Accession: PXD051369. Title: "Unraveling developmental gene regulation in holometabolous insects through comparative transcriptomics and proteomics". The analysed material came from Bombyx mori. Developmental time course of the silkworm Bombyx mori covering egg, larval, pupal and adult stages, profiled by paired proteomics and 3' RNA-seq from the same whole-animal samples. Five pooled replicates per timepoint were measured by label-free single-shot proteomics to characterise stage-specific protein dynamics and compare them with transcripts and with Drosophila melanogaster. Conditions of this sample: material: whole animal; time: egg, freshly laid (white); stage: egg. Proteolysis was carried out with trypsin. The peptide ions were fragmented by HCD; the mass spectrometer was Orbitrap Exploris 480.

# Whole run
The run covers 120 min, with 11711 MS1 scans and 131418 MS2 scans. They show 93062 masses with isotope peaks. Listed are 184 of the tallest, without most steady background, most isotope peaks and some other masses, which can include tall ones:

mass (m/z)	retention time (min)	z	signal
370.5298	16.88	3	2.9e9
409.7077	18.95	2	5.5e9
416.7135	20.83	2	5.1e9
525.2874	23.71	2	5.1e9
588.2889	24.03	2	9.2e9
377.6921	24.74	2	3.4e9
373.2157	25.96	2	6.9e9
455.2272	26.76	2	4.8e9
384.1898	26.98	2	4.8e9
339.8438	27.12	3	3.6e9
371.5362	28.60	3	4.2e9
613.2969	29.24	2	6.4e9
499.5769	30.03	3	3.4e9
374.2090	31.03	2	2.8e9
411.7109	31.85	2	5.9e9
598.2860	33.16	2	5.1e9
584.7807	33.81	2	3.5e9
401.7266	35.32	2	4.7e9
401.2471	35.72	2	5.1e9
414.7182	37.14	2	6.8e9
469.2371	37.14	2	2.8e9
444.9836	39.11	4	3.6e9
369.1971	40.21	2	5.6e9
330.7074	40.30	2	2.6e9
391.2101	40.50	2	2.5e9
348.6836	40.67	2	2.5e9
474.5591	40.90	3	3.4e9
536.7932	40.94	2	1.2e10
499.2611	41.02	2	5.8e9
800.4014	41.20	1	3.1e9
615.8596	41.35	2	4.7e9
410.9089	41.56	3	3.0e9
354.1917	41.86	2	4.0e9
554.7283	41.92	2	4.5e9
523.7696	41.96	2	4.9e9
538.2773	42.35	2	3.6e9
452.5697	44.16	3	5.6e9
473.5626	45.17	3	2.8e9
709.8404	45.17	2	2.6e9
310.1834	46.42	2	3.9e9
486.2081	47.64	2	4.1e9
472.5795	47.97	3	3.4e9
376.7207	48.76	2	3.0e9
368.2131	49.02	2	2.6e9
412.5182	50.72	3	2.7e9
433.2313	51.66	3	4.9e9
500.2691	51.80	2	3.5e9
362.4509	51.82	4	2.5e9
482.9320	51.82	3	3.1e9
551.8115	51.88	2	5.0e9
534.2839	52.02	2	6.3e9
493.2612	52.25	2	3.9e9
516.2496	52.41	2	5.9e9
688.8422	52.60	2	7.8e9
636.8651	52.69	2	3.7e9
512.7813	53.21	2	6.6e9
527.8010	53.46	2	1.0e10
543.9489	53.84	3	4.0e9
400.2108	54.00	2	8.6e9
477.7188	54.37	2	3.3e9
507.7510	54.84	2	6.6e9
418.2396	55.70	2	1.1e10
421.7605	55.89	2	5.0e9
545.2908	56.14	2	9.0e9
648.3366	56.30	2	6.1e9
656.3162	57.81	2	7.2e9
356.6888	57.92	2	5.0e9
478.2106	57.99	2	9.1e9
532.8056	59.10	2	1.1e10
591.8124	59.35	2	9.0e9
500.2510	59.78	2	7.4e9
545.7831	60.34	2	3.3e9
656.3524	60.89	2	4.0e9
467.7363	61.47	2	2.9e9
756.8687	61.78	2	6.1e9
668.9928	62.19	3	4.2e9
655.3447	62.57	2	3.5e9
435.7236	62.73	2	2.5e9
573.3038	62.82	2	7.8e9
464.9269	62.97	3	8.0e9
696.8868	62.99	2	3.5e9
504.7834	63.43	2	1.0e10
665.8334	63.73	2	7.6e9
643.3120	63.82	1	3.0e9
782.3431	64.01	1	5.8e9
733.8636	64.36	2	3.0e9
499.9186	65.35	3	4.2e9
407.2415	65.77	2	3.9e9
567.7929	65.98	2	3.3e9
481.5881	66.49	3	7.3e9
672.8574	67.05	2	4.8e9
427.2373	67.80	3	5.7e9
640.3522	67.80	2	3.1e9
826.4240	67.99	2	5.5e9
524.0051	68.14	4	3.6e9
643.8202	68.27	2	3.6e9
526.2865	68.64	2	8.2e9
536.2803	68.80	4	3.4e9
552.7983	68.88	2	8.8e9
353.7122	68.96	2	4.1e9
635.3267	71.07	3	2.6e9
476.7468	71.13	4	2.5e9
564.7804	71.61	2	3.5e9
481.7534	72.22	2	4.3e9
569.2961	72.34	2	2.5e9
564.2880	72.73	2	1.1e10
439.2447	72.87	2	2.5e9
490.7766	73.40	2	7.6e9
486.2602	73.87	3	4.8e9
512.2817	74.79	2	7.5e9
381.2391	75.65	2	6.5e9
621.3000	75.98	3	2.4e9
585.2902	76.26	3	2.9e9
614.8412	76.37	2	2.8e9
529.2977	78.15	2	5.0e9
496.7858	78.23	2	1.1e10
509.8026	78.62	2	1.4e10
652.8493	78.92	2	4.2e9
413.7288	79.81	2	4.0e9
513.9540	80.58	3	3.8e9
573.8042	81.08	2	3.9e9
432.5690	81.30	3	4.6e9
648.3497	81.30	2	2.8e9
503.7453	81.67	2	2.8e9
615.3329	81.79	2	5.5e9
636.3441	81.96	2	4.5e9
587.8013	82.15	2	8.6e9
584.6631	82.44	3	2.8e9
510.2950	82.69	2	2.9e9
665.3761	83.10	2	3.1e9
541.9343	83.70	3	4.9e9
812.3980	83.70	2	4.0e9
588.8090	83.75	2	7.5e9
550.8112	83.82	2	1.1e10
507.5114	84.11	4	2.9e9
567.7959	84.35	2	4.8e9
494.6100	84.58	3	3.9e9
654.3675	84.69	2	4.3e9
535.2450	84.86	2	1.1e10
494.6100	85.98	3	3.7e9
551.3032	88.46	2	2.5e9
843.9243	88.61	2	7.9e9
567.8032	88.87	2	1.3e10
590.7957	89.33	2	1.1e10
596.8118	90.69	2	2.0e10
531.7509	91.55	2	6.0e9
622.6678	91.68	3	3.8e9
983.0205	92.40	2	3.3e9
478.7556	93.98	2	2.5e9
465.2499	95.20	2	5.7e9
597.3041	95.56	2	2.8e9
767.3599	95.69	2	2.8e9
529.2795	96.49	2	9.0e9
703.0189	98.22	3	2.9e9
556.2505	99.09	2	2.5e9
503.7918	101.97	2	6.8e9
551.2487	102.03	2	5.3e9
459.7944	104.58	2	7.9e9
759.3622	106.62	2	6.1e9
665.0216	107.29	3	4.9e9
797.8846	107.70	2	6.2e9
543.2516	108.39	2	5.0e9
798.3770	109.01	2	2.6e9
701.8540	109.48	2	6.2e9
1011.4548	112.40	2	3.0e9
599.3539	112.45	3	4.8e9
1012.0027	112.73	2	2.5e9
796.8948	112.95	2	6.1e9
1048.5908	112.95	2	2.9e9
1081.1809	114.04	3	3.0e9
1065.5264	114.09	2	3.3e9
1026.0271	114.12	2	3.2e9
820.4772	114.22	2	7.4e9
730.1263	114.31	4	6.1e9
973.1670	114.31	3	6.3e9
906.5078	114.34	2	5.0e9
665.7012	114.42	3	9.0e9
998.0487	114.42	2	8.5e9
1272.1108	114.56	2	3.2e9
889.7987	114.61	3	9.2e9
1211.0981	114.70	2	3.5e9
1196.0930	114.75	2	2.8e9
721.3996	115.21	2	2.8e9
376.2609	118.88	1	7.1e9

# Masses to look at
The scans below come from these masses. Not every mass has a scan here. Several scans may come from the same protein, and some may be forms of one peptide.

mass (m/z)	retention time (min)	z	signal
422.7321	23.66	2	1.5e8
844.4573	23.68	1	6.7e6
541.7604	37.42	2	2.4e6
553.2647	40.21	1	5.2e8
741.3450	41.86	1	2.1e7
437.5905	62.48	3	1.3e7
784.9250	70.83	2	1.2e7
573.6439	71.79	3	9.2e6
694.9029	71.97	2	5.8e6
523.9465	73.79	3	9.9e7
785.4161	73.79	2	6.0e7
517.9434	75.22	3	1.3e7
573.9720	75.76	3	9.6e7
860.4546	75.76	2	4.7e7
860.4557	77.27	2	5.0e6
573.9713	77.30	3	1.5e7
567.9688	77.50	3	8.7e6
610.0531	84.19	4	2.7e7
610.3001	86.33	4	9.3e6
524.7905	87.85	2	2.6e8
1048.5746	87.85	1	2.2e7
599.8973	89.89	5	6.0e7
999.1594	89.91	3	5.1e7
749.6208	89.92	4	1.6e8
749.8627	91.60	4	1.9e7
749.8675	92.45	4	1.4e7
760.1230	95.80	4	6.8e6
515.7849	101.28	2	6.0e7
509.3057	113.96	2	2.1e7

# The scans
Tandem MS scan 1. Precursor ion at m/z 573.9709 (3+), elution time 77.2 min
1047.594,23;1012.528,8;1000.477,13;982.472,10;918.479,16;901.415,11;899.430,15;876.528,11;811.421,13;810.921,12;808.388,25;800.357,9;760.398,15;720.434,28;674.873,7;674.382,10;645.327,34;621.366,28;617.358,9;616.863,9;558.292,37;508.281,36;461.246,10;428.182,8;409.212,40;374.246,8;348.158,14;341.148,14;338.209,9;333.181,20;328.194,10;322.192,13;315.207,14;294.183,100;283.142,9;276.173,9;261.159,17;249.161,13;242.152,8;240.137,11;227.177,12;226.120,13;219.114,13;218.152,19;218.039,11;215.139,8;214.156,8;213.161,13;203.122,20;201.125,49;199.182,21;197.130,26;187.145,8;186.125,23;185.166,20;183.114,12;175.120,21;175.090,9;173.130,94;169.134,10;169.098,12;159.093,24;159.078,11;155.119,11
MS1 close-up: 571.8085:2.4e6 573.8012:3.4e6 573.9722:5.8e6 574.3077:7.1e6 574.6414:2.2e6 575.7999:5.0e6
Fragment ions: y2 +FK at 294.18 | y3 +D at 409.21 | y4 +V at 508.28 | y5 +I at 621.37 | y6 +V at 720.43 | y8 +GV at 876.53 | y10 +GN at 1047.59 | y12++ +GK at 616.86 | y15++ +GN[Deamidated]D at 760.40 | y16++ +T at 810.92 | b2 +VT at 201.13 | b10 at 901.42 | b11 +V at 1000.48 | y2-H2O at 276.17 | b2-H2O at 183.11 | b3-H2O at 240.14 | b11-H2O at 982.47 | a2 at 173.13 | internal TG at 159.08 | internal VI-CO at 185.17 | internal GK at 186.13 | internal VI at 213.16 | y16++ isotope at 811.42
Proposed sequence: VTGN[Deamidated]DGKGNGVVIVDFK
Conf.: probable, 85%
Could also be: VTGNDGKGN[Deamidated]GVVIVDFK - unlikely, 10%
These differ only in where the modification sits.
Protein: Apolipophorins (A0A8R2AKU9)

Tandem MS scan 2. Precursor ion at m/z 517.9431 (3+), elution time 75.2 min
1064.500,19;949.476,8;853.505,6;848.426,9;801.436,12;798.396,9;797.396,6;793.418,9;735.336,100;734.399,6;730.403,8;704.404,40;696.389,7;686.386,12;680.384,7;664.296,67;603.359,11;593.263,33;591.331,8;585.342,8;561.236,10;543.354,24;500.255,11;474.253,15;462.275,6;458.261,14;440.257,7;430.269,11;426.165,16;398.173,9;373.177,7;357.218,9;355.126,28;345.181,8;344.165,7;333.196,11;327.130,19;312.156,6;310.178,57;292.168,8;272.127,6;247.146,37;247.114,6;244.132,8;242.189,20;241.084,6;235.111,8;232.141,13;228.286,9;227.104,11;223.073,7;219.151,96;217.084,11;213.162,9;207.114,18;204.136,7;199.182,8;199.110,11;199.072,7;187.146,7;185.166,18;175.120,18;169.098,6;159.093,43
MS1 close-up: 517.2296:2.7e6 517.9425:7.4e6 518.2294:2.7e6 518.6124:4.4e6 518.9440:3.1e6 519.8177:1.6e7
Fragment ions: y2 +YK at 310.18 | y5 +N[Ammonia-loss]GE at 593.26 | y6 +A at 664.30 | y7 +A at 735.34 | y8 +I at 848.43 | y9 +T at 949.48 | y10 +D at 1064.50 | b2 +FV at 247.15 | b5 +LKD at 603.36 | b6 +T at 704.40 | y2-H2O at 292.17 | b5-H2O at 585.34 | b6-H2O at 686.39 | a2 at 219.15 | internal VL-CO at 185.17 | internal DT-H2O at 199.07 | internal VL at 213.16 | internal DT at 217.08 | internal LK at 242.19 | internal KD at 244.13 | internal KDT at 345.18 | internal AN[Ammonia-loss]GE at 355.13 | internal LKD at 357.22
Proposed sequence: FVLKDTIAAN[Ammonia-loss]GEYK
Conf.: likely, 70%
Could also be: none of these - unlikely, 30%
Protein: Apolipophorins (A0A8R2AKU9), if the peptide is right

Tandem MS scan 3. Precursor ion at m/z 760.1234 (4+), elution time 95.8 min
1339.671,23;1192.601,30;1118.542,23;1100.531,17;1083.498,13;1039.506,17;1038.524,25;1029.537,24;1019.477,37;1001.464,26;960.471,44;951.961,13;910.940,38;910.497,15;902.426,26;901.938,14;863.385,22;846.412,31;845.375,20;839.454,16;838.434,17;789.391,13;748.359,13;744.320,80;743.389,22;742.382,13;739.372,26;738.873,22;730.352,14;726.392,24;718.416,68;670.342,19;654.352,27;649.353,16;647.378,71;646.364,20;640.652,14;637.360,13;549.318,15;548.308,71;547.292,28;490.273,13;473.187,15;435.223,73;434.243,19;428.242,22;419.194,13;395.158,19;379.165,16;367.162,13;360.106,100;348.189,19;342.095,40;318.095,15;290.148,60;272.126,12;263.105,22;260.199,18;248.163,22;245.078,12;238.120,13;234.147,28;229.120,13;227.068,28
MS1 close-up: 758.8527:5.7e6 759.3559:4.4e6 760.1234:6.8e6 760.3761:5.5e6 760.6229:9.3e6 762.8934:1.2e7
Fragment ions: y2 +SK at 234.15 | y3 +N at 348.19 | y4 +S at 435.22 | y5 +I at 548.31 | y6 +V at 647.38 | y7 +A at 718.42 | y8++ +H at 428.24 | y10 +SS at 1029.54 | y11 +Y at 1192.60 | y12 +F at 1339.67 | y12++ at 670.34 | y13++ +H at 738.87 | y14++ +T at 789.39 | y15++ +N at 846.41 | y16++ +E at 910.94 | y17++ +V at 960.47 | y17+++ at 640.65 | y19++ +GV at 1038.52 | b2 +[Acetyl]-SD at 245.08 | b3 +D at 360.11 | b4 +I at 473.19 | b6 +KF at 748.36 | b7 +D at 863.39 | b9 +VG at 1019.48 | b10 +V at 1118.54 | y16-H2O++ at 901.94 | y16-NH3++ at 902.43 | y17-NH3++ at 951.96 | b2-H2O at 227.07 | b3-H2O at 342.10 | b6-H2O at 730.35 | b7-H2O at 845.38 | b9-H2O at 1001.46 | b10-H2O at 1100.53 | b19-NH3++ at 1083.50 | internal DI at 229.12 | internal FD at 263.11 | internal DVG at 272.13 | internal FDVG at 419.19 | internal KFDV at 490.27 | y13++ isotope at 739.37
Proposed sequence: [Acetyl]-SDDIKFDVGVVENTHFYSSHAVISNSK
Conf.: probable, 90%
Protein: Apolipophorins (A0A8R2AKU9)

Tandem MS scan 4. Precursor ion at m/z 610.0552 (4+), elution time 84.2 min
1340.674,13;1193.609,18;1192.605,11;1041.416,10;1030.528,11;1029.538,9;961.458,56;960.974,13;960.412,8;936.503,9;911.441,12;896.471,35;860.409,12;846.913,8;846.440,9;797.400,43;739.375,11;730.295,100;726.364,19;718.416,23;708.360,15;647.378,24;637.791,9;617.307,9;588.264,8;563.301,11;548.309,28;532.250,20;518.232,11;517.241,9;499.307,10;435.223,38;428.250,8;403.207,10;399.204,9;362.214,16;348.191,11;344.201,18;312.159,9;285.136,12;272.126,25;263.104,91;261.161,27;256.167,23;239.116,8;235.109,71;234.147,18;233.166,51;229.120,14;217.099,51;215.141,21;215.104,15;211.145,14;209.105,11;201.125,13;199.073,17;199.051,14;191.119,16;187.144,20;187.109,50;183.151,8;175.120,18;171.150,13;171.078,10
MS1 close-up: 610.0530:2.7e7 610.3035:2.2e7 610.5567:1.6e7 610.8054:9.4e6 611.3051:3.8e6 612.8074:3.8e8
Against scan 3, this peptide measures about 600.27 Da lighter. Shared peaks include scan 3's y2, y3, y4, y5, y6, y7, y10 and y11. Moved by the same mass: scan 3's b7 to 263.10 (b2 here).
Fragment ions: y2 +SK at 234.15 | y3 +N at 348.19 | y4 +S at 435.22 | y5 +I at 548.31 | y6 +V at 647.38 | y7 +A at 718.42 | y10 +SSH at 1029.54 | y11 +Y at 1192.61 | b2 +FD at 263.10 | a2 at 235.11 | internal VGV at 256.17 | internal DVG at 272.13
Proposed sequence: FDVGVVENTHFYSSHAVISNSK
Conf.: confident, 99%
Protein: Apolipophorins (A0A8R2AKU9)

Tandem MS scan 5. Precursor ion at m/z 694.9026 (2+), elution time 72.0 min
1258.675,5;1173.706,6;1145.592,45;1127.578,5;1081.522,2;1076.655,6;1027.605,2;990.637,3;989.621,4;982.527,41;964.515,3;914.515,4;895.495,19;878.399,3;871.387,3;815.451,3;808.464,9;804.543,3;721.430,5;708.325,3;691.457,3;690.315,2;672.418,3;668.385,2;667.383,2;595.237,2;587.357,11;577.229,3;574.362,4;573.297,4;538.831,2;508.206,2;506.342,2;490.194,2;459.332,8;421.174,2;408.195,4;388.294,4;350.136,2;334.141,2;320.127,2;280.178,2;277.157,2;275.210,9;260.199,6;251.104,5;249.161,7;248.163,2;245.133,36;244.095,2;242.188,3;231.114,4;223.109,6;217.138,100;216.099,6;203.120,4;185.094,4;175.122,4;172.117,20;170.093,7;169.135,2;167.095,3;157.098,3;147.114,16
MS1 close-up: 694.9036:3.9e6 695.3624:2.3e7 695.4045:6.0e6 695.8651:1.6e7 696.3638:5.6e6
Fragment ions: y1 +K at 147.11 | y2 +L at 260.20 | y4 +FV at 506.34 | y5 +K[Carbamidomethyl] at 691.46 | y6 +L at 804.54 | y8 +GQ at 989.62 | y9 +S at 1076.66 | y9++ at 538.83 | y10 +P at 1173.71 | y10++ at 587.36 | b3 +GGT at 216.10 | y2-H2O at 242.19
Proposed sequence: GGTPSGQLK[Carbamidomethyl]FVLK
Conf.: possible, 40%
Could also be: none of these - possible, 60%
Protein: Apolipophorins (A0A8R2AKU9), if the peptide is right

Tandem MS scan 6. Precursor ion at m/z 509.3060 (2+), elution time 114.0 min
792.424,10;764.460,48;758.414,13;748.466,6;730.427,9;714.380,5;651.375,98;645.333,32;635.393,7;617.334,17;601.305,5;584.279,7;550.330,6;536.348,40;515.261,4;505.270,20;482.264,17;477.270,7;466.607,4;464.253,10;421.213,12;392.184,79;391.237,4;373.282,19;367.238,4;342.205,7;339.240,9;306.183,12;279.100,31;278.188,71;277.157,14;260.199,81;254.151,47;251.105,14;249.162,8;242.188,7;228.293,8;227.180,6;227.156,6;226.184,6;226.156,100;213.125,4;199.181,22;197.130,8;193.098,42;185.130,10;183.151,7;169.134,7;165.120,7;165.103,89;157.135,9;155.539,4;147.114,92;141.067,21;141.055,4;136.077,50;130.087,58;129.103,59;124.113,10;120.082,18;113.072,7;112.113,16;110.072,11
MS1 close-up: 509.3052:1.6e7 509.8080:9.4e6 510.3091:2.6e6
Fragment ions: y1 +K at 147.11 | y2 +L at 260.20 | y3 +L at 373.28 | y4 +Y at 536.35 | y5 +D at 651.38 | y6 +L at 764.46 | b2 +GT[Dehydrated] at 141.07 | b3 +L at 254.15 | b4 +L at 367.24 | b5 +D at 482.26 | b6 +Y at 645.33 | b7 +L at 758.41 | y1-H2O at 129.10 | y1-NH3 at 130.09 | y2-H2O at 242.19 | b5-H2O at 464.25 | a2 at 113.07 | a3 at 226.16 | a4 at 339.24 | a6 at 617.33 | internal T[Dehydrated]L-CO at 169.13 | internal T[Dehydrated]L at 197.13 | internal YL-CO at 249.16 | internal DY-CO at 251.11 | internal YL at 277.16 | internal DY at 279.10 | internal LLD at 342.21 | internal LDY at 392.18 | internal LLDY at 505.27 | Y immonium at 136.08
Proposed sequence: GT[Dehydrated]LLDYLLK
Conf.: probable, 85%
Could also be: none of these - unlikely, 15%
Protein: Apolipophorins (A0A8R2AKU9)

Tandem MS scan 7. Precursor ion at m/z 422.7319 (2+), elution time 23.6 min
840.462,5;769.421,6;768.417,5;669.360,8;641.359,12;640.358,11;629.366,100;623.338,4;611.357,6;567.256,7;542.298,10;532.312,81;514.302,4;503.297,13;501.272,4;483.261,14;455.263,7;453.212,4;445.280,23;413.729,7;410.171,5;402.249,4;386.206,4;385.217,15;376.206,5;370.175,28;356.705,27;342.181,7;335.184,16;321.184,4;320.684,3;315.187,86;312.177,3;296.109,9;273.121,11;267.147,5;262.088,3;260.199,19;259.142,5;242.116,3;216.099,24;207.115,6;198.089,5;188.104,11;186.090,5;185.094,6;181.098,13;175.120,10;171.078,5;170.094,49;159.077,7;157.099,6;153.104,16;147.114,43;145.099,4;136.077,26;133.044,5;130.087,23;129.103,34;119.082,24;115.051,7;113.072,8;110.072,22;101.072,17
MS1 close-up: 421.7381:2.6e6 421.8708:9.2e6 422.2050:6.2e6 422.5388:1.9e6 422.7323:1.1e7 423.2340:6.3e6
Fragment ions: y1 +K at 147.11 | y2 +L at 260.20 | y4 +GQ at 445.28 | y5 +S at 532.31 | y6 +P at 629.37 | y6++ at 315.19 | b2 +GG at 115.05 | b3 +T at 216.10 | y1-H2O at 129.10 | y1-NH3 at 130.09 | y5-H2O at 514.30 | y6-H2O at 611.36 | y7-H2O++ at 356.71 | y8-H2O at 769.42 | y8-H2O++ at 385.22 | b3-H2O at 198.09 | b7-H2O at 567.26 | a3 at 188.10 | p-H2O++ at 413.73 | internal PS-CO at 157.10 | internal GT at 159.08 | internal PS at 185.09 | internal GQ at 186.09 | internal PSG at 242.12 | internal SGQ at 273.12 | internal PSGQ at 370.18 | internal SGQL at 386.21 | internal PSGQL at 483.26 | Q immonium at 101.07
Proposed sequence: GGTPSGQLK
Conf.: probable, 95%
Protein: Apolipophorins (A0A8R2AKU9)
Apparently also in the isolation window: TC[Carbamidomethyl]YAQHTQVR, charge 3, m/z 421.87; its peaks: y1 at 175.12 | b2 at 262.09 | y3 at 402.25 | y4 at 503.30 | y5 at 640.36 | y6 at 768.42

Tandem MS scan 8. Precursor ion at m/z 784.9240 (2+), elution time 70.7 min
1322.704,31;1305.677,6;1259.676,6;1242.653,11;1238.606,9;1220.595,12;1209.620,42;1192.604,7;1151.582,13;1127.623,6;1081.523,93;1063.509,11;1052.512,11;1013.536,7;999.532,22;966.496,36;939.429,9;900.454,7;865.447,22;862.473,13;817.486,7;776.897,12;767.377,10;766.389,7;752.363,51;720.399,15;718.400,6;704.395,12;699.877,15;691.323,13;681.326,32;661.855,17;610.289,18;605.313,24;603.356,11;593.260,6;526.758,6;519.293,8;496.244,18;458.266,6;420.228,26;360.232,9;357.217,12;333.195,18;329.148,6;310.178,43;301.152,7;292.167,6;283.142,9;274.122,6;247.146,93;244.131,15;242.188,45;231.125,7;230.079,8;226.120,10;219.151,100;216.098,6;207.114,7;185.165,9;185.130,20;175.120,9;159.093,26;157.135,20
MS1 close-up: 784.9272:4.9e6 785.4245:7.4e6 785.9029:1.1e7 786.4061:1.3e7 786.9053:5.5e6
Fragment ions: y2 +YK at 310.18 | y4 +GE at 496.24 | y5 +N at 610.29 | y6 +A at 681.33 | y7 +A at 752.36 | y8 +I at 865.45 | y9 +T at 966.50 | y10 +D at 1081.52 | y11 +K at 1209.62 | y11++ at 605.31 | y12 +L at 1322.70 | y12++ at 661.86 | b2 +FV at 247.15 | b3 +L at 360.23 | b5 +KD at 603.36 | b7 +TI at 817.49 | b12 at 1259.68 | y2-H2O at 292.17 | y5-NH3 at 593.26 | y10-H2O at 1063.51 | y11-NH3 at 1192.60 | y12-NH3 at 1305.68 | b12-NH3 at 1242.65 | a2 at 219.15 | internal IA-CO at 157.14 | internal IA at 185.13 | internal LK at 242.19 | internal KD at 244.13 | internal LKD at 357.22 | internal LKDT at 458.27
Proposed sequence: FVLKDTIAANGEYK
Conf.: confident, 99%
Protein: Apolipophorins (A0A8R2AKU9)

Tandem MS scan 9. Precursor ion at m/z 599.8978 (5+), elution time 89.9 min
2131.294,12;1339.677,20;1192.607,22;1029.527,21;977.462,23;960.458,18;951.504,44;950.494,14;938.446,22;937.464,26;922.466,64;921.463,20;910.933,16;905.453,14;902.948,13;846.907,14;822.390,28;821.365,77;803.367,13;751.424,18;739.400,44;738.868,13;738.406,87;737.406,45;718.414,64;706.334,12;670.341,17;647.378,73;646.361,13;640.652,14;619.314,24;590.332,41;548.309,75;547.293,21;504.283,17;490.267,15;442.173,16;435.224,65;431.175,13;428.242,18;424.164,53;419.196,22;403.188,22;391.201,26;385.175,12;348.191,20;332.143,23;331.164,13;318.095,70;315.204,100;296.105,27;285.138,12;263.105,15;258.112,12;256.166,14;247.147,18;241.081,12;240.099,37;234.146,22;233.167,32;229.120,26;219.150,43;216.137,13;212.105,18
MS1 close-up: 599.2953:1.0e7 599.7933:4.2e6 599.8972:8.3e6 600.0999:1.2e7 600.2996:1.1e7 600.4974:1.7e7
Compared with scan 3, this peptide measures about 42.01 Da lighter. The peaks in common include scan 3's y10, y11, y12, y12++, y13++, y16++, y17++ and y17+++. Moved by the same mass: scan 3's b3 to 318.10, b4 to 431.18, b6 to 706.33, b7 to 821.37, b9 to 977.46.
Fragment ions: y2 +SK at 234.15 | y3 +N at 348.19 | y4 +S at 435.22 | y5 +I at 548.31 | y6 +V at 647.38 | y7 +A at 718.41 | y8++ +H at 428.24 | y10 +SS at 1029.53 | y11 +Y at 1192.61 | y12 +F at 1339.68 | y12++ at 670.34 | y13++ +H at 738.87 | y16++ +ENT at 910.93 | y17++ +V at 960.46 | y17+++ at 640.65 | b3 +SDD at 318.10 | b4 +I at 431.18 | b6 +KF at 706.33 | b7 +D at 821.37 | b9 +VG at 977.46 | b25+++ at 921.46 | y2-H2O at 216.14 | y3-NH3 at 331.16 | b7-H2O at 803.37 | a4 at 403.19 | internal VGV at 256.17 | internal KFD at 391.20 | internal FDVG at 419.20 | internal KFDV at 490.27 | internal DIKF at 504.28
Proposed sequence: SDDIKFDVGVVENTHFYSSHAVISNSK
Conf.: confident, 99%
Protein: Apolipophorins (A0A8R2AKU9)

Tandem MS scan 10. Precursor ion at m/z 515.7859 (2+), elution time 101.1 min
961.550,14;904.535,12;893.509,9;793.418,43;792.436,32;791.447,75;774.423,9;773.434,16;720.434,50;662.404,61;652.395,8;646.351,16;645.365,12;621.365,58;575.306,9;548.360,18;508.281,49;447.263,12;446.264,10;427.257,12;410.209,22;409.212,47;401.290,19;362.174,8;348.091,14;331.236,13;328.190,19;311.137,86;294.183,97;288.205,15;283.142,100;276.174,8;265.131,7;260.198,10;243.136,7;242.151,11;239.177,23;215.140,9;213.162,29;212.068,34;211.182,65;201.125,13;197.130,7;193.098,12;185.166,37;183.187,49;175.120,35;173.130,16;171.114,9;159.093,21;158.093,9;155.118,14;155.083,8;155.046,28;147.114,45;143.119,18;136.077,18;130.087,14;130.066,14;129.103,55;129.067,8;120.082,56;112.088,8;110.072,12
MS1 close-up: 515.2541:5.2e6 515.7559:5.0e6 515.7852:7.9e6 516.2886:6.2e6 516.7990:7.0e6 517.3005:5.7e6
Against scan 1, the neutral mass is about 689.33 Da lighter. Recurring here: scan 1's y2, y3, y4, y5 and y6. Moved by the same mass: scan 1's b11 to 311.14 (b4 here).
Fragment ions: y1 +K at 147.11 | y2 +F at 294.18 | y3 +D at 409.21 | y4 +V at 508.28 | y5 +I at 621.37 | y6 +V at 720.43 | b2 +GN[Ammonia-loss] at 155.05 | b3 +G at 212.07 | b4 +V at 311.14 | b5 +V at 410.21 | y1-H2O at 129.10 | y1-NH3 at 130.09 | y2-H2O at 276.17 | a4 at 283.14 | internal IVD at 328.19 | internal VDF at 362.17 | internal VIVD at 427.26 | F immonium at 120.08
Proposed sequence: GN[Ammonia-loss]GVVIVDFK
Conf.: likely, 70%
Could also be: none of these - unlikely, 30%
Protein: Apolipophorins (A0A8R2AKU9), if the peptide is right

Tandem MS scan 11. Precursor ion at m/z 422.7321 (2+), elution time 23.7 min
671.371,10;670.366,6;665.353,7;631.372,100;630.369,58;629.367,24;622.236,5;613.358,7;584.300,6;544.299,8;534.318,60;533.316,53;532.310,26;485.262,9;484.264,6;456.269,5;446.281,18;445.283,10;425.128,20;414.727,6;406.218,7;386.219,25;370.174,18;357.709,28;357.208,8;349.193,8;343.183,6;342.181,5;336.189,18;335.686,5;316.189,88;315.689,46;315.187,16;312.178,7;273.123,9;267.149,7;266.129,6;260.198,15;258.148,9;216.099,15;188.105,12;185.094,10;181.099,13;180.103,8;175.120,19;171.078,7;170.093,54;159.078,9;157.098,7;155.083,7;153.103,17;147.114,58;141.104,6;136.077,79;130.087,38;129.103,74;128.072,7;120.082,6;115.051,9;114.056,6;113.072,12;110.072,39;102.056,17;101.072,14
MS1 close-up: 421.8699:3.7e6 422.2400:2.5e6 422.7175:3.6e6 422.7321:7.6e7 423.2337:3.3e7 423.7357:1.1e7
The same precursor as scan 7 and at about the same time. Shared peaks include scan 7's b2, b3, y1, y2, y4, y5, y6 and y6++.
Fragment ions: y1 +K at 147.11 | y2 +L at 260.20 | y4 +GQ at 445.28 | y5 +S at 532.31 | y6 +P at 629.37 | y6++ at 315.19 | b2 +GG at 115.05 | b3 +T at 216.10 | y1-H2O at 129.10 | y1-NH3 at 130.09 | y5-NH3++ at 258.15 | a3 at 188.11 | Q immonium at 101.07
Proposed sequence: GGTPSGQLK
Conf.: probable, 85%
Could also be: none of these - unlikely, 15%
Protein: Apolipophorins (A0A8R2AKU9)

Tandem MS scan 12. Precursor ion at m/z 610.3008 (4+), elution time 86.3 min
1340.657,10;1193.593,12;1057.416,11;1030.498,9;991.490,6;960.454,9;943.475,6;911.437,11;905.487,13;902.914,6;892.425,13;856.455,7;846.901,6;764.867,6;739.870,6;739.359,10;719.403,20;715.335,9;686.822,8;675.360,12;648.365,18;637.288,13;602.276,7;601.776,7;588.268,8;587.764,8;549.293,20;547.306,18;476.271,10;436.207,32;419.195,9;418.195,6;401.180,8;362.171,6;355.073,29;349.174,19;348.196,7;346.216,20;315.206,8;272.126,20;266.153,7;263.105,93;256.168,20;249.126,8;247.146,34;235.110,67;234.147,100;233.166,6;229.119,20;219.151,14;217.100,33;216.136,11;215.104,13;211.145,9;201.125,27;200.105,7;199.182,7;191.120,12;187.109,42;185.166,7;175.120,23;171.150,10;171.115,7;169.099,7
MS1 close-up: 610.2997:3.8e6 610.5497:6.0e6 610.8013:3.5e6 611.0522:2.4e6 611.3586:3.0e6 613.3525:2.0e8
Against scan 4, the neutral mass is about 0.98 Da heavier. Shared peaks include that scan's b2 and y2. Shifted by that mass: that scan's y3 to 349.17, y4 to 436.21, y5 to 549.29, y6 to 648.37, y7 to 719.40.
Fragment ions: y2 +SK at 234.15 | y3 +N[Deamidated] at 349.17 | y4 +S at 436.21 | y5 +I at 549.29 | y6 +V at 648.37 | y7 +A at 719.40 | y8 +H at 856.46 | y9 +S at 943.48 | y10 +S at 1030.50 | y11 +Y at 1193.59 | y12 +F at 1340.66 | y13++ +H at 739.36 | y15++ +NT at 846.90 | y16++ +E at 911.44 | b2 +FD at 263.11 | b3 +V at 362.17 | b4 +G at 419.20 | y2-H2O at 216.14 | y4-H2O at 418.20 | y16-NH3++ at 902.91 | b4-H2O at 401.18 | a2 at 235.11 | internal AV at 171.12 | internal DV-CO at 187.11 | internal IS at 201.13 | internal DV at 215.10 | internal VE at 229.12 | internal VGV at 256.17 | internal DVG at 272.13
Proposed sequence: FDVGVVENTHFYSSHAVISN[Deamidated]SK
Conf.: confident, 99%
Protein: Apolipophorins (A0A8R2AKU9)

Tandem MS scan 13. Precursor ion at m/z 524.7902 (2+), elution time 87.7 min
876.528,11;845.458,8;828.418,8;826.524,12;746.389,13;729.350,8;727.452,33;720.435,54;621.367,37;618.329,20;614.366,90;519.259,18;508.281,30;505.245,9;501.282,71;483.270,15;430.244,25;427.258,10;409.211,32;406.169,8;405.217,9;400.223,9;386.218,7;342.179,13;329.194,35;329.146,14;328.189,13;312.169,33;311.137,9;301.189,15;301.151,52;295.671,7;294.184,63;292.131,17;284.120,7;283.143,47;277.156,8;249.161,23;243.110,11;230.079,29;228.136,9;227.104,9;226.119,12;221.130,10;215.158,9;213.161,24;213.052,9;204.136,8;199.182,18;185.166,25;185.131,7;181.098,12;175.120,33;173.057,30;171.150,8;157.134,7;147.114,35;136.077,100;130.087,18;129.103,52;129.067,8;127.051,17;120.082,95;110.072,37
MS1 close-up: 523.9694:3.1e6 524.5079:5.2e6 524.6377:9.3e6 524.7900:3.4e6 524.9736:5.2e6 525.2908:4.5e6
Relative to scan 1, this peptide measures about 671.33 Da lighter. The peaks in common include scan 1's y2, y3, y4, y5, y6 and y8. Shifted by that mass: that scan's b11 to 329.15 (b4 here).
Fragment ions: y1 +K at 147.11 | y2 +F at 294.18 | y3 +D at 409.21 | y4 +V at 508.28 | y5 +I at 621.37 | y6 +V at 720.44 | y8 +GV at 876.53 | b2 +GN[Deamidated] at 173.06 | b3 +G at 230.08 | b4 +V at 329.15 | y1-H2O at 129.10 | y1-NH3 at 130.09 | y2-NH3 at 277.16 | b3-NH3 at 213.05 | b4-H2O at 311.14 | a4 at 301.15 | internal IVD at 328.19 | internal VIVD at 427.26 | F immonium at 120.08
Proposed sequence: GN[Deamidated]GVVIVDFK
Conf.: confident, 98%
Protein: Apolipophorins (A0A8R2AKU9)

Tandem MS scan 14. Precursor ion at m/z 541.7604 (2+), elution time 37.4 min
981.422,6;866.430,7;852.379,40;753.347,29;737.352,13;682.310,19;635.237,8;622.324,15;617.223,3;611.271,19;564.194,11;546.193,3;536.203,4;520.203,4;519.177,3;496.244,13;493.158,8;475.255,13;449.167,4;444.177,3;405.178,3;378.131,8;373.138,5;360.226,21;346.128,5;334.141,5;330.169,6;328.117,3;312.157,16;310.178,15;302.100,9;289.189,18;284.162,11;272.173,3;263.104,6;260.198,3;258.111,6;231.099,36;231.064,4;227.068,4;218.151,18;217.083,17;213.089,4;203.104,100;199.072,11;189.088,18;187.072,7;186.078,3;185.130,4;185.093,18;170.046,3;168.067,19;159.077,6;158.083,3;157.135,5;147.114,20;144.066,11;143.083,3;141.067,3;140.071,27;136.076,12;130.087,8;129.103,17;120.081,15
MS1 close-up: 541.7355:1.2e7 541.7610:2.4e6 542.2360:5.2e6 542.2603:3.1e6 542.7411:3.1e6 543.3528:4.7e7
Fragment ions: y1 +K at 147.11 | y2 +Y at 310.18 | y4 +GE at 496.24 | y5 +N[Deamidated] at 611.27 | y6 +A at 682.31 | y7 +A at 753.35 | y8 +I at 866.43 | b2 +DT at 217.08 | b3 +I at 330.17 | y1-H2O at 129.10 | y1-NH3 at 130.09 | b2-H2O at 199.07 | b3-H2O at 312.16 | a2 at 189.09 | internal AAN[Deamidated] at 258.11 | internal N[Deamidated]GE at 302.10 | internal AN[Deamidated]GE at 373.14 | Y immonium at 136.08
Proposed sequence: DTIAAN[Deamidated]GEYK
Conf.: probable, 90%
Protein: Apolipophorins (A0A8R2AKU9)

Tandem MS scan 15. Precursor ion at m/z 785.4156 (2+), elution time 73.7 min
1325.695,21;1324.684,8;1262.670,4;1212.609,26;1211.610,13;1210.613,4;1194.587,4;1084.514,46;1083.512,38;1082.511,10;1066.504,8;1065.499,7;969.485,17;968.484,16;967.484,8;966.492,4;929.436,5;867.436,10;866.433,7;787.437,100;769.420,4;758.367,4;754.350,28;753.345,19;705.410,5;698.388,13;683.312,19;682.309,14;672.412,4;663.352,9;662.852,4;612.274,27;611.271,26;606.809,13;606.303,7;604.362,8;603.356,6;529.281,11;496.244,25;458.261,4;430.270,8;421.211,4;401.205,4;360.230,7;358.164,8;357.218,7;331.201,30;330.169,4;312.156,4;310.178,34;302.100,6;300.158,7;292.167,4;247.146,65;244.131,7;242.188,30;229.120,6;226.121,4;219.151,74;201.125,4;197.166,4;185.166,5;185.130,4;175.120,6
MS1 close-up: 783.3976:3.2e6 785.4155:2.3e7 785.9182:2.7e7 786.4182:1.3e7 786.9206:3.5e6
Compared with scan 8, the neutral mass is about 0.98 Da heavier. The peaks in common include scan 8's b2, b3, b5, y2 and y4. Moved by the same mass: scan 8's y5 to 611.27, y6 to 682.31, y7 to 753.35, y8 to 866.43, y9 to 967.48.
Fragment ions: y2 +YK at 310.18 | y4 +GE at 496.24 | y5 +N[Deamidated] at 611.27 | y6 +A at 682.31 | y7 +A at 753.35 | y8 +I at 866.43 | y9 +T at 967.48 | y10 +D at 1082.51 | y11 +K at 1210.61 | b2 +FV at 247.15 | b3 +L at 360.23 | b5 +KD at 603.36 | y2-H2O at 292.17 | y3-H2O at 421.21 | b10-NH3++ at 529.28 | a2 at 219.15 | internal N[Deamidated]GE at 302.10 | internal DTI-H2O at 312.16 | internal DTI at 330.17 | internal LKD at 357.22 | internal DTIA at 401.21 | internal LKDT at 458.26
Proposed sequence: FVLKDTIAAN[Deamidated]GEYK
Conf.: confident, 99%
Protein: Apolipophorins (A0A8R2AKU9)

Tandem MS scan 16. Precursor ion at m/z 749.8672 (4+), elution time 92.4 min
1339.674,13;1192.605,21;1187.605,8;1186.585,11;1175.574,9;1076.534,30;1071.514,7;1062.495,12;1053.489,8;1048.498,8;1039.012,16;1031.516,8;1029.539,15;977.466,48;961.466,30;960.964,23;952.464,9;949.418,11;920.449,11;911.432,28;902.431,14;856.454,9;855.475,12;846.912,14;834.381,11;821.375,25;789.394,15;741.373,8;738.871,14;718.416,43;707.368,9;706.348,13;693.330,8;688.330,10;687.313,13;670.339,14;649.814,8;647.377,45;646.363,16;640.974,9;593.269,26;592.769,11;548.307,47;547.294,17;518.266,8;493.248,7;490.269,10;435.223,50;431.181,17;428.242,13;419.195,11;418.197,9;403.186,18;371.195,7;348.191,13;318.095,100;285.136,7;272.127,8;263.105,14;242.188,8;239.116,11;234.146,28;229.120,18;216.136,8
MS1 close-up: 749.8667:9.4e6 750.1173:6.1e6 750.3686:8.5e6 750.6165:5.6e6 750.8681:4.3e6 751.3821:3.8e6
Compared with scan 9, the neutral mass is about 0.99 Da heavier. Recurring here: scan 9's y6, y7, y8++, y10, y11, y12, y12++ and y13++. Moved by the same mass, divided by the ion's charge: that scan's y16++ to 911.43, y17++ to 960.96, y17+++ to 640.97.
Fragment ions: y2 +SK at 234.15 | y3 +N at 348.19 | y4 +S at 435.22 | y5 +I at 548.31 | y6 +V at 647.38 | y7 +A at 718.42 | y8 +H at 855.48 | y8++ at 428.24 | y10 +SS at 1029.54 | y11 +Y at 1192.61 | y12 +F at 1339.67 | y12++ at 670.34 | y13++ +H at 738.87 | y14++ +T at 789.39 | y15++ +N[Deamidated] at 846.91 | y16++ +E at 911.43 | y17++ +V at 960.96 | y17+++ at 640.97 | y19++ +GV at 1039.01 | b3 +SDD at 318.10 | b4 +I at 431.18 | b6 +KF at 706.35 | b7 +D at 821.38 | b8 +V at 920.45 | b9 +G at 977.47 | b10 +V at 1076.53 | y2-H2O at 216.14 | y4-NH3 at 418.20 | y11-NH3 at 1175.57 | b6-H2O at 688.33 | b8-H2O at 902.43 | b19-H2O++ at 1062.50 | a4 at 403.19 | internal DI at 229.12 | internal TH at 239.12 | internal IK at 242.19 | internal FD at 263.11 | internal DVG at 272.13 | internal HF at 285.14 | internal DVGV at 371.20 | internal FDVG at 419.20 | internal KFDV at 490.27 | y17++ isotope at 961.47
Proposed sequence: SDDIKFDVGVVEN[Deamidated]THFYSSHAVISNSK
Conf.: confident, 99%
Protein: Apolipophorins (A0A8R2AKU9)

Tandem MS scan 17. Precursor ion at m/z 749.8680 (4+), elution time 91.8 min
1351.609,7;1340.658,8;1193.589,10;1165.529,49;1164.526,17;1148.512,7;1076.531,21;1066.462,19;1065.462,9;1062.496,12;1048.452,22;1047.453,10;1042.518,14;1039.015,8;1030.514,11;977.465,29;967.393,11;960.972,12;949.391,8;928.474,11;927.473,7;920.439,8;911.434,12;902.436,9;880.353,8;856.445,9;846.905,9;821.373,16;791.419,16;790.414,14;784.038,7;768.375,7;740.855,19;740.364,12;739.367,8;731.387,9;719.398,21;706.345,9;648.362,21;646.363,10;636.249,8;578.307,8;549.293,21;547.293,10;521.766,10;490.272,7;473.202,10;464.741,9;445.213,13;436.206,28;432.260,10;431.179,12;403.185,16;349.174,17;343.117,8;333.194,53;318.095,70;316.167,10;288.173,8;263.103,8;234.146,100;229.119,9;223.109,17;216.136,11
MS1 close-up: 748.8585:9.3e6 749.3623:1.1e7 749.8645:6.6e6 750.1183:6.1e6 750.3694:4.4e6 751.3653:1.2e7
The same precursor as scan 16. A modification may sit on another residue here, which would move the fragments between the two sites. Recurring here: that scan's b8, b9, b10, y2, y15++, y16++, y17++ and y19++.
Fragment ions: y2 +SK at 234.15 | y3 +N[Deamidated] at 349.17 | y4 +S at 436.21 | y5 +I at 549.29 | y6 +V at 648.36 | y7 +A at 719.40 | y10 +SSH at 1030.51 | y11 +Y at 1193.59 | y12 +F at 1340.66 | y13++ +H at 739.37 | y15++ +NT at 846.91 | y16++ +E at 911.43 | y17++ +V at 960.97 | y19++ +GV at 1039.02 | b3 +SDD at 318.10 | b4 +I at 431.18 | b6 +KF at 706.35 | b7 +D at 821.37 | b8 +V at 920.44 | b9 +G at 977.47 | b10 +V at 1076.53 | b16++ at 902.44 | y2-H2O at 216.14 | y6-NH3++ at 316.17 | b19-NH3++ at 1062.50 | a4 at 403.19 | internal DI at 229.12 | internal FD at 263.10 | internal KFDV at 490.27
Proposed sequence: SDDIKFDVGVVENTHFYSSHAVISN[Deamidated]SK
Conf.: confident, 99%
Protein: Apolipophorins (A0A8R2AKU9)

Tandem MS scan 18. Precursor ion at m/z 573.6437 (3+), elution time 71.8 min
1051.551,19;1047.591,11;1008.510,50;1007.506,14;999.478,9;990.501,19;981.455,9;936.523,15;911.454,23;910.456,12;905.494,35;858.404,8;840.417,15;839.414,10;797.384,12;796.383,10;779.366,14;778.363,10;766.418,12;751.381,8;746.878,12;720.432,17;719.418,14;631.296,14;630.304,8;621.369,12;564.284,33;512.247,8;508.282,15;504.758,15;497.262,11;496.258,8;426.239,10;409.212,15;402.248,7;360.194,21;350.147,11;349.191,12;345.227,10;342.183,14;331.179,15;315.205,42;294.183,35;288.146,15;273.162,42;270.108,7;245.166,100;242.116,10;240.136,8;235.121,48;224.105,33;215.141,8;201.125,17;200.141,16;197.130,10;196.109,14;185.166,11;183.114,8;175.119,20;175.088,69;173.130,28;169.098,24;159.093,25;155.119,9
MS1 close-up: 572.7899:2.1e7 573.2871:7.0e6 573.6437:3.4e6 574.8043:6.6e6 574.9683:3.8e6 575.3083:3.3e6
Against scan 1, the neutral mass is about 0.98 Da lighter. Shared peaks include scan 1's b2, y2, y3, y4, y5, y6 and y10. Shifted by that mass: scan 1's b11 to 999.48.
Fragment ions: y2 +FK at 294.18 | y3 +D at 409.21 | y4 +V at 508.28 | y5 +I at 621.37 | y6 +V at 720.43 | y10 at 1047.59 | b2 +VT at 201.13 | b11 at 999.48 | y15-NH3++ at 751.38 | b2-H2O at 183.11 | b3-H2O at 240.14 | a2 at 173.13
Proposed sequence: VTGNDGKGNGVVIVDFK
Conf.: probable, 90%
Protein: Apolipophorins (A0A8R2AKU9)

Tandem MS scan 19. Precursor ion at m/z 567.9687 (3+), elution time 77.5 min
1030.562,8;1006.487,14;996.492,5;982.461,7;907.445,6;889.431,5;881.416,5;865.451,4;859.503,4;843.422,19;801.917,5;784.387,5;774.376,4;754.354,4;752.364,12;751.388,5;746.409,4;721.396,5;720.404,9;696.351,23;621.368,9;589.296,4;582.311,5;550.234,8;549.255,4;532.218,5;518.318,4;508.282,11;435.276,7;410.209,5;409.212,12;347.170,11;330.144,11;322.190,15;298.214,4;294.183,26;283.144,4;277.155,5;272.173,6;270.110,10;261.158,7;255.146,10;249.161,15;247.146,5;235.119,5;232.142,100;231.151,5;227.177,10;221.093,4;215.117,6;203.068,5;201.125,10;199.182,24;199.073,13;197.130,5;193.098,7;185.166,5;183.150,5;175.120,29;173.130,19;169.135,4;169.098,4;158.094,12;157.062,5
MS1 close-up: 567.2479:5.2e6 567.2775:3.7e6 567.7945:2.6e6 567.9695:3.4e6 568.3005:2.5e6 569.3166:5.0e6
Fragment ions: y2 +FK at 294.18 | y3 +D at 409.21 | y4 +V at 508.28 | y5 +I at 621.37 | y10 at 1030.56 | y15++ at 751.39 | y16++ +T at 801.92 | b2 +VT at 201.13 | b11 at 982.46 | y2-NH3 at 277.16 | y8-NH3 at 859.50 | b13-NH3++ at 589.30 | b15-NH3++ at 696.35 | a2 at 173.13 | internal KGN[Ammonia-loss] at 283.14
Proposed sequence: VTGNDGKGN[Ammonia-loss]GVVIVDFK
Conf.: possible, 45%
Could also be: VTGN[Ammonia-loss]DGKGNGVVIVDFK - unlikely, 10%; none of these - possible, 45%
These differ only in where the modification sits.
Protein: Apolipophorins (A0A8R2AKU9), if the peptide is right

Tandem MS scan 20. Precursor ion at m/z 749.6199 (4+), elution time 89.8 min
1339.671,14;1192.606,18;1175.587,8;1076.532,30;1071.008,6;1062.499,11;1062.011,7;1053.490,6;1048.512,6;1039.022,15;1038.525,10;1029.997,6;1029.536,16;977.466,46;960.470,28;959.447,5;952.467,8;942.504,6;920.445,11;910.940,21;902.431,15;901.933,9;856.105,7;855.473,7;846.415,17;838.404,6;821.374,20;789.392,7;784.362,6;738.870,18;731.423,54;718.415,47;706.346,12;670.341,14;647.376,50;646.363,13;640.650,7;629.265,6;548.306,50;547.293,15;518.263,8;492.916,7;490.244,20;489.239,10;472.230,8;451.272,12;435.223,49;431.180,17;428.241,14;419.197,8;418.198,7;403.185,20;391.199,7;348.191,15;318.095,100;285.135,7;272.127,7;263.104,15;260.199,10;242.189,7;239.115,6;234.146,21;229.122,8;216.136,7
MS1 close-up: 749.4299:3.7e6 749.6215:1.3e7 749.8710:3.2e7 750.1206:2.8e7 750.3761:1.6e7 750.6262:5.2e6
The same neutral mass as scan 9, at another charge and at about the same time. The peaks in common include scan 9's y10, y11, y12, y12++, y13++, y16++, y17++ and y17+++.
Fragment ions: y2 +SK at 234.15 | y3 +N at 348.19 | y4 +S at 435.22 | y5 +I at 548.31 | y6 +V at 647.38 | y7 +A at 718.42 | y8 +H at 855.47 | y8++ at 428.24 | y9 +S at 942.50 | y10 +S at 1029.54 | y11 +Y at 1192.61 | y12 +F at 1339.67 | y12++ at 670.34 | y13++ +H at 738.87 | y13+++ at 492.92 | y14++ +T at 789.39 | y15++ +N at 846.42 | y16++ +E at 910.94 | y17++ +V at 960.47 | y17+++ at 640.65 | y19++ +GV at 1038.53 | b3 +SDD at 318.10 | b4 +I at 431.18 | b6 +KF at 706.35 | b7 +D at 821.37 | b8 +V at 920.45 | b9 +G at 977.47 | b9++ at 489.24 | b10 +V at 1076.53 | b16++ at 902.43 | b19++ +YSS at 1071.01 | y2-H2O at 216.14 | y4-NH3 at 418.20 | y16-H2O++ at 901.93 | y19-NH3++ at 1030.00 | b9-H2O at 959.45 | b19-NH3++ at 1062.50 | a4 at 403.19 | internal DI at 229.12 | internal TH at 239.12 | internal IK at 242.19 | internal FD at 263.10 | internal DVG at 272.13 | internal HF at 285.14 | internal KFD at 391.20 | internal FDVG at 419.20 | y19++ isotope at 1039.02
Proposed sequence: SDDIKFDVGVVENTHFYSSHAVISNSK
Conf.: confident, 99%
Protein: Apolipophorins (A0A8R2AKU9)

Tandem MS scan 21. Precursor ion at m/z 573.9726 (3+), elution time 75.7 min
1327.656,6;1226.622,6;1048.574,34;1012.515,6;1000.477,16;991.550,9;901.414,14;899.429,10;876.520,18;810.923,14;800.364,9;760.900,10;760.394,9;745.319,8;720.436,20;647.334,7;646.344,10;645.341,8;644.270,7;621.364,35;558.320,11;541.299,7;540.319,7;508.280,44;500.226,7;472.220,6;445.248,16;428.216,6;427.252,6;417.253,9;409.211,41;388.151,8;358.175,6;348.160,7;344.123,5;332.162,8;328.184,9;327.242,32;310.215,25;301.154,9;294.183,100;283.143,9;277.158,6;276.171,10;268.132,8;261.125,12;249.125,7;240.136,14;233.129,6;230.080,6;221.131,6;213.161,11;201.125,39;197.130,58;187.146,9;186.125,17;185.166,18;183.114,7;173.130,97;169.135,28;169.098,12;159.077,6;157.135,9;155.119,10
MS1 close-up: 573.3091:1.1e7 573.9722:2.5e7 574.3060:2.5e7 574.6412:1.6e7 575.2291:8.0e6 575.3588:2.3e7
The same precursor as scan 1, but 2 min earlier. A modification may sit on another residue here, which would move the fragments between the two sites. The peaks in common include that scan's y2, y3, y4, y5, y6, y8, y15++ and y16++.
Fragment ions: y2 +FK at 294.18 | y3 +D at 409.21 | y4 +V at 508.28 | y5 +I at 621.36 | y6 +V at 720.44 | y8 +GV at 876.52 | y9 +N[Deamidated] at 991.55 | y10 +G at 1048.57 | y15++ at 760.39 | y16++ +T at 810.92 | b2 +VT at 201.13 | b10 at 901.41 | b11 +V at 1000.48 | y2-H2O at 276.17 | y2-NH3 at 277.16 | b2-H2O at 183.11 | b3-H2O at 240.14 | a2 at 173.13 | internal TG at 159.08 | internal VI-CO at 185.17 | internal GK at 186.13 | internal VI at 213.16 | internal ND at 230.08 | internal DGK at 301.15 | internal GNDG at 344.12 | internal DGKG at 358.18 | internal TGND at 388.15 | y15++ isotope at 760.90
Proposed sequence: VTGNDGKGN[Deamidated]GVVIVDFK
Conf.: confident, 99%
Protein: Apolipophorins (A0A8R2AKU9)

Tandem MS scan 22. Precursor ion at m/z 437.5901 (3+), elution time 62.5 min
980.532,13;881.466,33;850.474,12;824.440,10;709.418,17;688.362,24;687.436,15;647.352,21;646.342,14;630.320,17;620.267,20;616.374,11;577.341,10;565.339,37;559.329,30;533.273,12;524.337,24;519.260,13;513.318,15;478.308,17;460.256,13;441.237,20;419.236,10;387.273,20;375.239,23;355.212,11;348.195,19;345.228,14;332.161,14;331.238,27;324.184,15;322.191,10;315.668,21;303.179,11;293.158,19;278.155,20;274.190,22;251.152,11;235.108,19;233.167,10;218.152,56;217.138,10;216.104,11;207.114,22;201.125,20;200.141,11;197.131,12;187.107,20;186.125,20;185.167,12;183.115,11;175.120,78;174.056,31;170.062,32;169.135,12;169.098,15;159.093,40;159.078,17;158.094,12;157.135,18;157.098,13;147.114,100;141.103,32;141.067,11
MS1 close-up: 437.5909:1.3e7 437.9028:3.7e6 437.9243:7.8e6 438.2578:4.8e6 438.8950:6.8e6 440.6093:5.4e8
Fragment ions: y1 +K at 147.11 | y2 +A at 218.15 | y3 +L at 331.24 | y4 +F at 478.31 | y5 +S at 565.34 | y8 +ADV at 850.47 | b5 at 647.35 | b5++ at 324.18 | b8 +VSF at 980.53 | y2-H2O at 200.14 | y2-NH3 at 201.13 | b2-H2O++ at 158.09 | b5-NH3 at 630.32 | b5-NH3++ at 315.67 | internal SFL at 348.20
Proposed sequence: K[Carbamidomethyl]FKADVSFLAK
Conf.: possible, 60%
Could also be: [Carbamidomethyl]-KFKADVSFLAK - unlikely, 10%; none of these - unlikely, 30%
These differ only in where the modification sits.
Protein: Apolipophorins (A0A8R2AKU9), if the peptide is right

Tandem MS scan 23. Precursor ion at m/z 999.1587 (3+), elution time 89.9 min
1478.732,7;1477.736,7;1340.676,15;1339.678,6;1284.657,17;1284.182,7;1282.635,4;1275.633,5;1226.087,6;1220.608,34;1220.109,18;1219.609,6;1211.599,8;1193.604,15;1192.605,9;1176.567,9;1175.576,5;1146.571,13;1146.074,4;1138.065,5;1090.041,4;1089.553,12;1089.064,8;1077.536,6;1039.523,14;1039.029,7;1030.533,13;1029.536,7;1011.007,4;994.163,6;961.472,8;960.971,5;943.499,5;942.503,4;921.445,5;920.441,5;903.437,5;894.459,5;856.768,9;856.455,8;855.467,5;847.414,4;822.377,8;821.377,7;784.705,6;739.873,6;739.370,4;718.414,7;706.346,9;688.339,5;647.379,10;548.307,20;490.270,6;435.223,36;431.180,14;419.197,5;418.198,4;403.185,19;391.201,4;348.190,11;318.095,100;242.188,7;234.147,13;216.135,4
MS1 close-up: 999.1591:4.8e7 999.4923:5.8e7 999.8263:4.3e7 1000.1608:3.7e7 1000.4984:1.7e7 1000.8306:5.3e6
Same neutral mass as scan 9, at another charge and at about the same time. Shared peaks include scan 9's y3, y4, y5, y6, y7, y10, y11 and y12.
Fragment ions: y2 +SK at 234.15 | y3 +N at 348.19 | y4 +S at 435.22 | y5 +I at 548.31 | y6 +V at 647.38 | y7 +A at 718.41 | y8 +H at 855.47 | y9 +S at 942.50 | y10 +S at 1029.54 | y11 +Y at 1192.61 | y12 +F at 1339.68 | b3 +SDD at 318.10 | b4 +I at 431.18 | b6 +KF at 706.35 | b7 +D at 821.38 | b8 +V at 920.44 | y2-H2O at 216.14 | y4-NH3 at 418.20 | y11-NH3 at 1175.58 | b6-H2O at 688.34 | a4 at 403.19 | internal IK at 242.19 | internal KFD at 391.20 | internal FDVG at 419.20 | internal KFDV at 490.27 | b8 isotope at 921.45
Proposed sequence: SDDIKFDVGVVENTHFYSSHAVISNSK
Conf.: confident, 99%
Protein: Apolipophorins (A0A8R2AKU9)

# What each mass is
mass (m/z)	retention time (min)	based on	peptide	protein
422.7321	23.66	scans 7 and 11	GGTPSGQLK	Apolipophorins (A0A8R2AKU9)
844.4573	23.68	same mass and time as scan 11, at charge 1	GGTPSGQLK	Apolipophorins (A0A8R2AKU9)
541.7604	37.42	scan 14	DTIAAN[Deamidated]GEYK	Apolipophorins (A0A8R2AKU9)
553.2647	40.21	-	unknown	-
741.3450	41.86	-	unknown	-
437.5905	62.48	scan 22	K[Carbamidomethyl]FKADVSFLAK (uncertain)	Apolipophorins (A0A8R2AKU9), if the peptide is right
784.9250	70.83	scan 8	FVLKDTIAANGEYK	Apolipophorins (A0A8R2AKU9)
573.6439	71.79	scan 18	VTGNDGKGNGVVIVDFK	Apolipophorins (A0A8R2AKU9)
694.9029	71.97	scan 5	GGTPSGQLK[Carbamidomethyl]FVLK (only a guess)	Apolipophorins (A0A8R2AKU9), if the peptide is right
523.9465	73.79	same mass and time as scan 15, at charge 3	FVLKDTIAAN[Deamidated]GEYK	Apolipophorins (A0A8R2AKU9)
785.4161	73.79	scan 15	FVLKDTIAAN[Deamidated]GEYK	Apolipophorins (A0A8R2AKU9)
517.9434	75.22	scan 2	FVLKDTIAAN[Ammonia-loss]GEYK (uncertain)	Apolipophorins (A0A8R2AKU9), if the peptide is right
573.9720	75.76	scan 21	VTGNDGKGN[Deamidated]GVVIVDFK	Apolipophorins (A0A8R2AKU9)
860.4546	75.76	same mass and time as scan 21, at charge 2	VTGNDGKGN[Deamidated]GVVIVDFK	Apolipophorins (A0A8R2AKU9)
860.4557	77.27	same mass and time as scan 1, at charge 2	VTGN[Deamidated]DGKGNGVVIVDFK (site uncertain)	Apolipophorins (A0A8R2AKU9)
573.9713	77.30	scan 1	VTGN[Deamidated]DGKGNGVVIVDFK (site uncertain)	Apolipophorins (A0A8R2AKU9)
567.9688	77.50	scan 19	VTGNDGKGN[Ammonia-loss]GVVIVDFK (only a guess)	Apolipophorins (A0A8R2AKU9), if the peptide is right
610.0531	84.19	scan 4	FDVGVVENTHFYSSHAVISNSK	Apolipophorins (A0A8R2AKU9)
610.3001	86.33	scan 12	FDVGVVENTHFYSSHAVISN[Deamidated]SK	Apolipophorins (A0A8R2AKU9)
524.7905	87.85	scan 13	GN[Deamidated]GVVIVDFK	Apolipophorins (A0A8R2AKU9)
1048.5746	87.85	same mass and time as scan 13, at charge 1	GN[Deamidated]GVVIVDFK	Apolipophorins (A0A8R2AKU9)
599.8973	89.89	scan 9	SDDIKFDVGVVENTHFYSSHAVISNSK	Apolipophorins (A0A8R2AKU9)
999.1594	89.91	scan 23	SDDIKFDVGVVENTHFYSSHAVISNSK	Apolipophorins (A0A8R2AKU9)
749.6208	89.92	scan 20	SDDIKFDVGVVENTHFYSSHAVISNSK	Apolipophorins (A0A8R2AKU9)
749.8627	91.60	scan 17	SDDIKFDVGVVENTHFYSSHAVISN[Deamidated]SK	Apolipophorins (A0A8R2AKU9)
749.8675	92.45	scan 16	SDDIKFDVGVVEN[Deamidated]THFYSSHAVISNSK	Apolipophorins (A0A8R2AKU9)
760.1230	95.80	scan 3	[Acetyl]-SDDIKFDVGVVENTHFYSSHAVISNSK	Apolipophorins (A0A8R2AKU9)
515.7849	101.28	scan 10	GN[Ammonia-loss]GVVIVDFK (uncertain)	Apolipophorins (A0A8R2AKU9), if the peptide is right
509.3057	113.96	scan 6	GT[Dehydrated]LLDYLLK	Apolipophorins (A0A8R2AKU9)

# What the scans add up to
- Scans 1, 3, 4, 6, 7, 8, 9, 11, 12, 13, 14, 15, 16, 17, 18, 20, 21 and 23: 8 peptides of Apolipophorins (A0A8R2AKU9). These scans cover residues 1376-1411 and 1415-1454 of its 3314 residues. Scans 2, 5, 10, 19 and 22 may belong here too.